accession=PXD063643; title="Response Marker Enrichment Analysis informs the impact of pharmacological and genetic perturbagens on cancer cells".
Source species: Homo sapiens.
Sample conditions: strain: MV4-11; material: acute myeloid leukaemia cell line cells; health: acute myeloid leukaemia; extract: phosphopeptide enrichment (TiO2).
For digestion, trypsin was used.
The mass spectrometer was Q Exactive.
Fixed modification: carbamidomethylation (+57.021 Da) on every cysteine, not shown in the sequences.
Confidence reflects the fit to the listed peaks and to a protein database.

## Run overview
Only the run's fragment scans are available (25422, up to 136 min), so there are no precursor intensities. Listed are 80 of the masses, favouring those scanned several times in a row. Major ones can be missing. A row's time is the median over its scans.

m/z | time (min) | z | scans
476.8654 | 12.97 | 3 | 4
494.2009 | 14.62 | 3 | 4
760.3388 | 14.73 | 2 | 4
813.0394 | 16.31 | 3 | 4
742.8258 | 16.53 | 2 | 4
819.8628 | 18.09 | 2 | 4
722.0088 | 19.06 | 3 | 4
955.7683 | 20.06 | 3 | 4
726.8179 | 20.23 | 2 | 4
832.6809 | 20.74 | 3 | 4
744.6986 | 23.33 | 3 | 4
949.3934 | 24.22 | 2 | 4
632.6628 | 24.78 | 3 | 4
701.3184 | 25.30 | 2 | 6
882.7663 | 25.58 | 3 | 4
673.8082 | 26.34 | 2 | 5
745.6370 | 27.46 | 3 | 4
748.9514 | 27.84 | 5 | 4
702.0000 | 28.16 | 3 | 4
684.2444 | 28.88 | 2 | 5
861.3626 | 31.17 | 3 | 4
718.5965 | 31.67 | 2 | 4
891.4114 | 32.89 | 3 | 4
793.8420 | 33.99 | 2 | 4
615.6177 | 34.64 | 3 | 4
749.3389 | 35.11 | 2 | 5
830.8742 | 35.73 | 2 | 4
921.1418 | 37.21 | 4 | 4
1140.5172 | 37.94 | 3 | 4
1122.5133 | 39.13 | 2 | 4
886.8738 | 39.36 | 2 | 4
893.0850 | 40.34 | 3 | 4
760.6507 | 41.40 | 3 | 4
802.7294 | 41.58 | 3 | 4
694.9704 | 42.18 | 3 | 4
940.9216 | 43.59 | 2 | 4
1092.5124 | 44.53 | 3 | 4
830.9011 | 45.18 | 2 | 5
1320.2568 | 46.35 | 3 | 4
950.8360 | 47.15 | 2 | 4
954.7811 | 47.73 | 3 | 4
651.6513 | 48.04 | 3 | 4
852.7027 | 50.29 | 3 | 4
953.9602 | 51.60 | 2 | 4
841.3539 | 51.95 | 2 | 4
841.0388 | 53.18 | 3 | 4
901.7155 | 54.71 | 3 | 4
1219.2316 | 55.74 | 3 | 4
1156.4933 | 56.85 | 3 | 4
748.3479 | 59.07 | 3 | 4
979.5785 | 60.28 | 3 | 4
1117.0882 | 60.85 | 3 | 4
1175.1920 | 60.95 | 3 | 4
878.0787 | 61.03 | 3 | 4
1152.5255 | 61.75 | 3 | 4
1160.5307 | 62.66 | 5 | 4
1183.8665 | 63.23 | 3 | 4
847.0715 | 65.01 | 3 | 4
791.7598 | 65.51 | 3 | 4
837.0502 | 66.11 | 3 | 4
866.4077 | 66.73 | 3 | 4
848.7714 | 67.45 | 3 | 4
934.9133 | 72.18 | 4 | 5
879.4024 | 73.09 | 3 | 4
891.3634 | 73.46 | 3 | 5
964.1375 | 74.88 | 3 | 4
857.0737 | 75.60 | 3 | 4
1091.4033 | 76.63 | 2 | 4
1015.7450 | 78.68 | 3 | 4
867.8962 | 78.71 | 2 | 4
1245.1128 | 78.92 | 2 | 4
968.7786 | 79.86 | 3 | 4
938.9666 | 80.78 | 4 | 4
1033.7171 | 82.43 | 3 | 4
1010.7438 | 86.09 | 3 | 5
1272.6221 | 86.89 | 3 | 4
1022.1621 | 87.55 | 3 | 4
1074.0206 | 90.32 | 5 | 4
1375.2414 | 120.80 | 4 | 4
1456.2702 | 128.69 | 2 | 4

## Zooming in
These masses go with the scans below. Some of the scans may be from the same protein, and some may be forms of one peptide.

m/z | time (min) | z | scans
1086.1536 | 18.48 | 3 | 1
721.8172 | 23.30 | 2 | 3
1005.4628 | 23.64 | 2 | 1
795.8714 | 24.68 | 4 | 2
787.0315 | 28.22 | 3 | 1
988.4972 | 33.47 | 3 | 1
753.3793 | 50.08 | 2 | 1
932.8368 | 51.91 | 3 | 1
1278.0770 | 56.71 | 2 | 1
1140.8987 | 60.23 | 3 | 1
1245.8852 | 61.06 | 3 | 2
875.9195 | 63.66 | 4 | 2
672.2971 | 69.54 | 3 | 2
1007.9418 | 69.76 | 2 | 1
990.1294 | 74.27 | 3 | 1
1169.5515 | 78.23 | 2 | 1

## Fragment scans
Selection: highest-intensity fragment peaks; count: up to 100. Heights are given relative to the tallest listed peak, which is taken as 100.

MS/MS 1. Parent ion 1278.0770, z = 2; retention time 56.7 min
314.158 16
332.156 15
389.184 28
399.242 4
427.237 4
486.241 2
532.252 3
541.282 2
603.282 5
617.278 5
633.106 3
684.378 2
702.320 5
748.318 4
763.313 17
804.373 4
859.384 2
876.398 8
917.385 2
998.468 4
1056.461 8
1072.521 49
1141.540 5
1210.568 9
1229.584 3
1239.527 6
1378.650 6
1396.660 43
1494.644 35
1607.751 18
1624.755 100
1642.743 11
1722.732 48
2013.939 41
First choice: VMTIPYQPMPASS(ph)PVICAGGQDR [good, 90%]
Marked peaks: 314.16 = b3-H2O, 389.18 = int PYQ, 427.24 = b4-H2O, 532.25 = y5, 541.28 = int PVICA, 603.28 = y6, 617.28 = int PYQPM, 763.31 = y7, 859.38 = y8-NH3, 876.40 = y8, 917.39 = y17-NH3++, 1072.52 = y10, 1141.54 = b10-NH3, 1239.53 = y11, 1396.66 = y14-H3PO4, 1494.64 = y14, 1624.76 = y16-H3PO4, 1722.73 = y16

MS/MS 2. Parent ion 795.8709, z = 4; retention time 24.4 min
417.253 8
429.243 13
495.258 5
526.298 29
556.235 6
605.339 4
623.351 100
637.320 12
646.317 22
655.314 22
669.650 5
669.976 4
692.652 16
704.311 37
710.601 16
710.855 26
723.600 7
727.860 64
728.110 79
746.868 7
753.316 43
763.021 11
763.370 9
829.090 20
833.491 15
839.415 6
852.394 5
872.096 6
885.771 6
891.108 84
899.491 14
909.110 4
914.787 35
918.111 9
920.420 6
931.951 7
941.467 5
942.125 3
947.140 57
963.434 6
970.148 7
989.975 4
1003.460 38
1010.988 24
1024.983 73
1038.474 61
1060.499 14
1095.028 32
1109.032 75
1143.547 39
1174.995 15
First choice: SSS(ph)PAGETEGDREPQARPGEGTAPLPPPGQK [tentative, 50%] or SS(ph)SPAGETEGDREPQARPGEGTAPLPPPGQK [speculative, 15%] or S(ph)SSPAGETEGDREPQARPGEGTAPLPPPGQK [speculative, 10%] or SSSPAGET(ph)EGDREPQARPGEGTAPLPPPGQK [speculative, 10%]
The peaks do not settle the modification site.
Marked peaks, assuming the first: 417.25 = y8++, 429.24 = y4, 526.30 = y5, 623.35 = y6, 710.60 = y28++++, 710.86 = y28++++ isotope, 829.09 = y24+++, 833.49 = y8, 872.10 = y25+++, 891.11 = y26+++, 899.49 = y18++, 914.79 = y27+++, 947.14 = y28+++

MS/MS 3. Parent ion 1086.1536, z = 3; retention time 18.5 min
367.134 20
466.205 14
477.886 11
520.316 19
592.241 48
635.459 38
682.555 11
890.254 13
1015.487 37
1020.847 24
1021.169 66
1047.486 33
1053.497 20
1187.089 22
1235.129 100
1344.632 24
First choice: DHNVGS(ph)PPKS(ph)PTHASPQHTQTEKDYPLK [speculative, 20%] or DHNVGS(ph)PPKSPTHAS(ph)PQHTQTEKDYPLK [speculative, 20%] or DHNVGS(ph)PPKSPTHASPQHTQT(ph)EKDYPLK [speculative, 5%] or DHNVGS(ph)PPKSPTHASPQHT(ph)QTEKDYPLK [speculative, 5%]
The peaks do not settle the modification site.
Marked peaks, assuming the first: 367.13 = b3, 466.21 = b4, 520.32 = y4, 592.24 = b6-H3PO4, 1053.50 = precursor-H3PO4+++, 1187.09 = y20++, 1235.13 = y22-H3PO4++

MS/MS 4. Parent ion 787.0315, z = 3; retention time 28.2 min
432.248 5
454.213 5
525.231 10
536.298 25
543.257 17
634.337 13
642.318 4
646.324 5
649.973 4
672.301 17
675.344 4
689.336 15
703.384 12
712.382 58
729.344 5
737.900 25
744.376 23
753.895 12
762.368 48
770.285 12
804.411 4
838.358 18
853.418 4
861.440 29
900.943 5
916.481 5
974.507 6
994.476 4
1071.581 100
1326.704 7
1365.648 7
First choice: TPESQPDT(ph)PPGTPLVSQDEKR [fair, 65%] or T(ph)PESQPDTPPGTPLVSQDEKR [speculative, 20%] or TPES(ph)QPDTPPGTPLVSQDEKR [speculative, 10%]
The peaks do not settle the modification site.
Marked peaks, assuming the first: 432.25 = y3, 525.23 = b5-H2O, 536.30 = y9++, 675.34 = y5, 703.38 = y13-H2O++, 712.38 = y13++, 744.38 = y6-H2O, 753.90 = y14-H3PO4++, 762.37 = y6, 838.36 = b8-H3PO4, 861.44 = y7, 1071.58 = y9, 1326.70 = y12

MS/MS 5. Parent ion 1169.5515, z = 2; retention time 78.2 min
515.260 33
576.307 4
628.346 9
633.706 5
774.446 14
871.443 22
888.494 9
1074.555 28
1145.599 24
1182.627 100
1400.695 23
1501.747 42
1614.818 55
First choice: GDLS(ph)PSSLTSMPTLGWLPENR [fair, 80%] or GDLSPS(ph)SLTSMPTLGWLPENR [speculative, 5%]
The peaks do not settle the modification site.
Marked peaks, assuming the first: 515.26 = y4, 628.35 = y5, 871.44 = y7, 1182.63 = y10, 1400.70 = y12, 1501.75 = y13, 1614.82 = y14

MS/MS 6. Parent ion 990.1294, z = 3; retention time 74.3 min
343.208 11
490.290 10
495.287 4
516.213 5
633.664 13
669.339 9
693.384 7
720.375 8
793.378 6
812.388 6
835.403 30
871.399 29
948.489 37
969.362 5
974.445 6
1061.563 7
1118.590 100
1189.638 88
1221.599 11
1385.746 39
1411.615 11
First choice: TQLAS(ph)WSDPTEETGPVAGILDTETLEK [speculative, 35%] or T(ph)QLASWSDPTEETGPVAGILDTETLEK [speculative, 30%] or TQLASWS(ph)DPTEETGPVAGILDTETLEK [speculative, 20%]
The peaks do not settle the modification site.
Marked peaks, assuming the first: 490.29 = y4, 669.34 = b6-H3PO4, 693.38 = y13++, 720.38 = y6, 835.40 = y7, 871.40 = b8-H3PO4, 948.49 = y8, 969.36 = b8, 1061.56 = y9, 1118.59 = y10, 1189.64 = y11, 1385.75 = y13

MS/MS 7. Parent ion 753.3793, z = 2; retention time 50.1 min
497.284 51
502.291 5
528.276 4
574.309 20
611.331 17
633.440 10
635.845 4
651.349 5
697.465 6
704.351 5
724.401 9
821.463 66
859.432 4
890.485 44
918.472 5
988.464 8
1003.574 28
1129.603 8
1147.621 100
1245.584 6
First choice: FIGSIS(ph)PLNPQPR [firm, 99%]
Marked peaks: 497.28 = y4, 502.29 = y9-H3PO4++, 574.31 = y11-H3PO4++, 611.33 = y5, 724.40 = y6, 821.46 = y7, 890.49 = y8-H3PO4, 988.46 = y8, 1003.57 = y9-H3PO4, 1147.62 = y11-H3PO4, 1245.58 = y11

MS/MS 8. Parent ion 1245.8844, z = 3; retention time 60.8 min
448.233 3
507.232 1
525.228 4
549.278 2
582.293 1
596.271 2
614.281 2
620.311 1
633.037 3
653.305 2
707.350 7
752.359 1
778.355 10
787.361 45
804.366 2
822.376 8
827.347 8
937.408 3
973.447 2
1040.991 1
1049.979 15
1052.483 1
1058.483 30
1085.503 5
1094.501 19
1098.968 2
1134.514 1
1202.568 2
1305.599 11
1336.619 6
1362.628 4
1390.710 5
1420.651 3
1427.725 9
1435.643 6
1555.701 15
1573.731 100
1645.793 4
First choice: EEEEEERPGTSPPPAPGRSAASVENEPM(ox)STS(ph)QKK with an M+1 precursor [speculative, 20%] or EEEEEERPGTSPPPAPGRSAASVENEPM(ox)S(ph)TSQKK with an M+1 precursor [speculative, 15%] or RHYKEMLEDKPEDT(ph)ATFSGDDFSCVAPNVPLS [speculative, 10%] or EEEEEERPGTSPPPAPGRSAASVENEPM(ox)ST(ph)SQKK with an M+1 precursor [speculative, 10%]
Marked peaks, assuming the first: 653.31 = y5-H2O, 973.45 = b18++, 1052.48 = b20++, 1134.51 = y21++

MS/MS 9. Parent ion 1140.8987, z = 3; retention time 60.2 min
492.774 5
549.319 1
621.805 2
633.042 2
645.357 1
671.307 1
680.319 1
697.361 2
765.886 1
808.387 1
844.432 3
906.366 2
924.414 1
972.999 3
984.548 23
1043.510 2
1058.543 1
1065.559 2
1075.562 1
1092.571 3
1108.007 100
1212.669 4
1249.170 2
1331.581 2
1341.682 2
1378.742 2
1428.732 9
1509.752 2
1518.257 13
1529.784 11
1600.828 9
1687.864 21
First choice: EVSSRPST(ph)PGLSVVSGISATSEDIPNKIEDLR [speculative, 35%] or EVSS(ph)RPSTPGLSVVSGISATSEDIPNKIEDLR [speculative, 20%] or EVS(ph)SRPSTPGLSVVSGISATSEDIPNKIEDLR [speculative, 20%] or EVSSRPS(ph)TPGLSVVSGISATSEDIPNKIEDLR [speculative, 15%]
The peaks do not settle the modification site.
Marked peaks, assuming the first: 492.77 = y8++, 549.32 = y9++, 645.36 = y5, 680.32 = b13-H2O++, 844.43 = y15++, 906.37 = b8-H2O, 973.00 = y18++, 984.55 = y8, 1212.67 = y10, 1249.17 = y24++, 1341.68 = y11, 1378.74 = b14-H3PO4, 1428.73 = y12, 1509.75 = b29++, 1518.26 = b30-H3PO4++, 1529.78 = y13, 1600.83 = y14, 1687.86 = y15

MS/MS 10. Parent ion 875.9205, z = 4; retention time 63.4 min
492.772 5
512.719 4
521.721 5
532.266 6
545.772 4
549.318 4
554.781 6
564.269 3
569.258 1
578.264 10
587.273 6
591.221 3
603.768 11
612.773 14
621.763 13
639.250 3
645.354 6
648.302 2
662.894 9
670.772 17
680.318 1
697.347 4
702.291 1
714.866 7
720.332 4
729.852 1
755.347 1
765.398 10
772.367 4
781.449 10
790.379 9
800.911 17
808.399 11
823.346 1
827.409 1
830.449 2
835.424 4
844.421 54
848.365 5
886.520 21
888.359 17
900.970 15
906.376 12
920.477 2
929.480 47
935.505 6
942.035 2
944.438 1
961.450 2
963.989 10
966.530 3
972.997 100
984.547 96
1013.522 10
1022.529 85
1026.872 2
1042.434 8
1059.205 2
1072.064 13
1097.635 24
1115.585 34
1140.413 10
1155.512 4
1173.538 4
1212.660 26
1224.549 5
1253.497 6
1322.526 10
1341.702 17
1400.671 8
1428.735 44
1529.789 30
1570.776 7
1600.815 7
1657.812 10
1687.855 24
First choice: EVS(ph)SRPST(ph)PGLSVVSGISATSEDIPNKIEDLR [tentative, 40%] or EVSS(ph)RPST(ph)PGLSVVSGISATSEDIPNKIEDLR [speculative, 30%] or EVS(ph)SRPS(ph)TPGLSVVSGISATSEDIPNKIEDLR [speculative, 10%] or EVSS(ph)RPS(ph)TPGLSVVSGISATSEDIPNKIEDLR [speculative, 10%]
The peaks do not settle the modification site.
Marked peaks, assuming the first: 492.77 = y8++, 532.27 = y4, 549.32 = y9++, 587.27 = b11-H3PO4++, 639.25 = b5, 645.35 = y5, 670.77 = b12-H2O++, 680.32 = b13-H3PO4++, 697.35 = int PNKIED, 714.87 = y12++, 729.85 = b14-H3PO4++, 765.40 = y13++, 800.91 = y14++, 823.35 = b7, 835.42 = y15-H2O++, 844.42 = y15++, 900.97 = y16++, 906.38 = b8-H3PO4, 920.48 = y17-H2O++, 929.48 = y17++, 963.99 = y18-H2O++, 966.53 = y8-H2O, 973.00 = y18++, 984.55 = y8, 1013.52 = y19-H2O++, 1022.53 = y19++, 1072.06 = y20++, 1097.64 = y9, 1115.59 = y21++, 1140.41 = b10-H2O, 1173.54 = b11-H3PO4, 1212.66 = y10, 1253.50 = b11-H2O, 1341.70 = y11, 1428.74 = y12, 1529.79 = y13, 1600.82 = y14, 1687.86 = y15

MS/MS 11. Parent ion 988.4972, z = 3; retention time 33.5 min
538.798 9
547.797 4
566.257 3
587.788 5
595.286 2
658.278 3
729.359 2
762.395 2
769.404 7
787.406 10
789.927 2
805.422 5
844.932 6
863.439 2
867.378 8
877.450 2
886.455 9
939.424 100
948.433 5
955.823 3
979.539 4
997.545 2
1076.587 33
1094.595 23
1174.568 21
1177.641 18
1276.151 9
First choice: VSKPSQLQAHTPASQQT(ph)PPLPPYASPR [fair, 75%] or VSKPSQLQAHTPAS(ph)QQTPPLPPYASPR [speculative, 10%]
The peaks do not settle the modification site.
Marked peaks, assuming the first: 538.80 = b10++, 547.80 = y10++, 769.40 = y7-H2O, 787.41 = y7, 844.93 = b16++, 886.46 = b17-H3PO4++, 955.82 = precursor-H3PO4+++, 979.54 = y9-H2O, 997.55 = y9, 1076.59 = b10, 1094.60 = y10, 1177.64 = b11, 1276.15 = y24-H3PO4++

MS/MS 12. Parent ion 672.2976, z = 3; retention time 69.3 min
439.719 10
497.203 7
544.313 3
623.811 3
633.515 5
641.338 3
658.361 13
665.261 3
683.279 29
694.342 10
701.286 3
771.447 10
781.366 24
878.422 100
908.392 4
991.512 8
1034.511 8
First choice: S(ph)TSEGAWPQLPSGLSMMR [tentative, 40%] or STS(ph)EGAWPQLPSGLSMMR [speculative, 30%] or ST(ph)SEGAWPQLPSGLSMMR [speculative, 20%]
The peaks do not settle the modification site.
Marked peaks, assuming the first: 439.72 = y8++, 694.34 = y6, 701.29 = b7-H3PO4, 781.37 = y7, 878.42 = y8, 991.51 = y9

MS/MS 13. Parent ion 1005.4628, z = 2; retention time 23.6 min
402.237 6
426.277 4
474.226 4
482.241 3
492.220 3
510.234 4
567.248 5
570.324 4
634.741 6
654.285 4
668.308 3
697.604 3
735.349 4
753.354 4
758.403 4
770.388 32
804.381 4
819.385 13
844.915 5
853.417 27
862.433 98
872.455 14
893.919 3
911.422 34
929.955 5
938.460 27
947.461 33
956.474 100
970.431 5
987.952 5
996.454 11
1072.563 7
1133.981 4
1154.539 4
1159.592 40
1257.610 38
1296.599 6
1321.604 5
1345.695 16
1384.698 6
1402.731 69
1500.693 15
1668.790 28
First choice: STPSHGSVSSLNSTGSLS(ph)PK [good, 85%] or STPSHGSVSSLNSTGS(ph)LSPK [speculative, 10%]
The peaks do not settle the modification site.
Marked peaks, assuming the first: 426.28 = y4-H3PO4, 492.22 = b5-H2O, 510.23 = b5, 567.25 = b6, 570.32 = y6-H3PO4, 654.29 = b7, 668.31 = y6, 735.35 = b8-H2O, 753.35 = b8, 758.40 = y8-H3PO4, 770.39 = y16-H3PO4++, 819.39 = y16++, 862.43 = y18-H3PO4++, 872.46 = y9-H3PO4, 911.42 = y18++, 956.47 = precursor-H3PO4++, 970.43 = y9, 996.45 = precursor-H2O++, 1072.56 = y11-H3PO4, 1154.54 = b12, 1159.59 = y12-H3PO4, 1345.70 = y14-H3PO4, 1402.73 = y15-H3PO4, 1500.69 = y15, 1668.79 = b18-H3PO4

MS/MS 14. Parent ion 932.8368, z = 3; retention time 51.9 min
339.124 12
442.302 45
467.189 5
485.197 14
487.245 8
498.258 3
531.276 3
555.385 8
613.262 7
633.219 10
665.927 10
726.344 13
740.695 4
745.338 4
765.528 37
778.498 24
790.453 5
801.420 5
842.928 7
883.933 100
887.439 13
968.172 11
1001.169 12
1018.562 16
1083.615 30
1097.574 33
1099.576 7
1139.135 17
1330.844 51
First choice: EGSTQQLQTTS(ph)PKPLVQQPILPVVK [fair, 65%] or EGSTQQLQT(ph)TSPKPLVQQPILPVVK [speculative, 10%] or EGSTQQLQTT(ph)SPKPLVQQPILPVVK [speculative, 10%]
The peaks do not settle the modification site.
Marked peaks, assuming the first: 442.30 = y4, 485.20 = b5-H2O, 555.39 = y5, 613.26 = b6-H2O, 665.93 = y12++, 726.34 = b7-H2O, 765.53 = y7, 778.50 = y14++, 1018.56 = y18-NH3++, 1083.62 = y19++, 1139.14 = y20-NH3++, 1330.84 = y12

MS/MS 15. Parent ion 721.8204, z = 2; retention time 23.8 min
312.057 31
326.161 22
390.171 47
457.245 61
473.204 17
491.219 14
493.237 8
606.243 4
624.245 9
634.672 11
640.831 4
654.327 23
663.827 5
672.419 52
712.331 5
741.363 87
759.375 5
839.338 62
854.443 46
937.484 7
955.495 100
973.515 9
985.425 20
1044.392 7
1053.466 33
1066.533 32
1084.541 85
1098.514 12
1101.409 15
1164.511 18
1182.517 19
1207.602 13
First choice: M(ox)LETLSQS(ph)PQGR [firm, 99%]
Marked peaks: 390.17 = b3, 457.25 = y4, 473.20 = b4-H2O, 491.22 = b4, 606.24 = y5-H2O, 624.25 = y5, 654.33 = y6-H3PO4, 741.36 = y7-H3PO4, 839.34 = y7, 854.44 = y8-H3PO4, 955.50 = y9-H3PO4, 1053.47 = y9, 1084.54 = y10-H3PO4, 1164.51 = y10-H2O, 1182.52 = y10

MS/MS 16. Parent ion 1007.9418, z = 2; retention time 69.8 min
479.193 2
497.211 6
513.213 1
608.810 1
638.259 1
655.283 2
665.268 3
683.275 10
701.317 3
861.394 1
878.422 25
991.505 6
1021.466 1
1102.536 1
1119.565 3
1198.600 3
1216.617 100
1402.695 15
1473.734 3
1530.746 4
First choice: S(ph)TSEGAWPQLPSGLSMMR [tentative, 40%] or STS(ph)EGAWPQLPSGLSMMR [speculative, 30%] or ST(ph)SEGAWPQLPSGLSMMR [speculative, 20%]
The peaks do not settle the modification site.
Marked peaks, assuming the first: 608.81 = y11++, 861.39 = y8-NH3, 878.42 = y8, 991.51 = y9, 1102.54 = y10-NH3, 1119.57 = y10, 1198.60 = y11-H2O, 1216.62 = y11, 1402.70 = y12, 1473.73 = y13, 1530.75 = y14

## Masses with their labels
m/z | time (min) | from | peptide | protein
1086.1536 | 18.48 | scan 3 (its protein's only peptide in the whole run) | DHNVGS(ph)PPKS(ph)PTHASPQHTQTEKDYPLK (only a guess) | BLTP3B, if the peptide is right (rests on one peptide)
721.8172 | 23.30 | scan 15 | M(ox)LETLSQS(ph)PQGR | PCBP1
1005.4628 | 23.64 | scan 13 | STPSHGSVSSLNSTGSLS(ph)PK (site uncertain) | EPS15L1
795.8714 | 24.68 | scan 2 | SSS(ph)PAGETEGDREPQARPGEGTAPLPPPGQK (site uncertain) | DIDO1
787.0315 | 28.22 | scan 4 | TPESQPDT(ph)PPGTPLVSQDEKR (site uncertain) | PNKP
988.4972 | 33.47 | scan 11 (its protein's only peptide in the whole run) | VSKPSQLQAHTPASQQT(ph)PPLPPYASPR (site uncertain) | SIN3A (rests on one peptide)
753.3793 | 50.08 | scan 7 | FIGSIS(ph)PLNPQPR | AKNA
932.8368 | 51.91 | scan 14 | EGSTQQLQTTS(ph)PKPLVQQPILPVVK (site uncertain) | RBM26
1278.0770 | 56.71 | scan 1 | VMTIPYQPMPASS(ph)PVICAGGQDR | PCBP1
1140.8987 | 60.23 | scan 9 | EVSSRPST(ph)PGLSVVSGISATSEDIPNKIEDLR (site uncertain) | GAPVD1
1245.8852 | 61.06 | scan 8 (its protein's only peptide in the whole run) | EEEEEERPGTSPPPAPGRSAASVENEPM(ox)STS(ph)QKK with an M+1 precursor (only a guess) | CRYBG3, if the peptide is right (rests on one peptide)
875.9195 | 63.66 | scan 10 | EVS(ph)SRPST(ph)PGLSVVSGISATSEDIPNKIEDLR (site uncertain) | GAPVD1
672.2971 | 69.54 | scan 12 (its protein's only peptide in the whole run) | S(ph)TSEGAWPQLPSGLSMMR (site uncertain) | GSDMD (rests on one peptide)
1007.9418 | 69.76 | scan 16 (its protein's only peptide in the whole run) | S(ph)TSEGAWPQLPSGLSMMR (site uncertain) | GSDMD (rests on one peptide)
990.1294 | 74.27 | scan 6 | TQLAS(ph)WSDPTEETGPVAGILDTETLEK (site uncertain) | PLEC (or a close relative)
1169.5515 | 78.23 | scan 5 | GDLS(ph)PSSLTSMPTLGWLPENR (site uncertain) | AKNA

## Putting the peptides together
- Scans 1 and 15: 2 peptides of Poly(rC)-binding protein 1 (PCBP1, Q15365). These scans cover residues 166-200 of its 356 residues.
- Scans 5 and 7: 2 peptides of Microtubule organization protein AKNA (AKNA, Q7Z591). These scans cover residues 311-323 and 531-551 of its 1439 residues.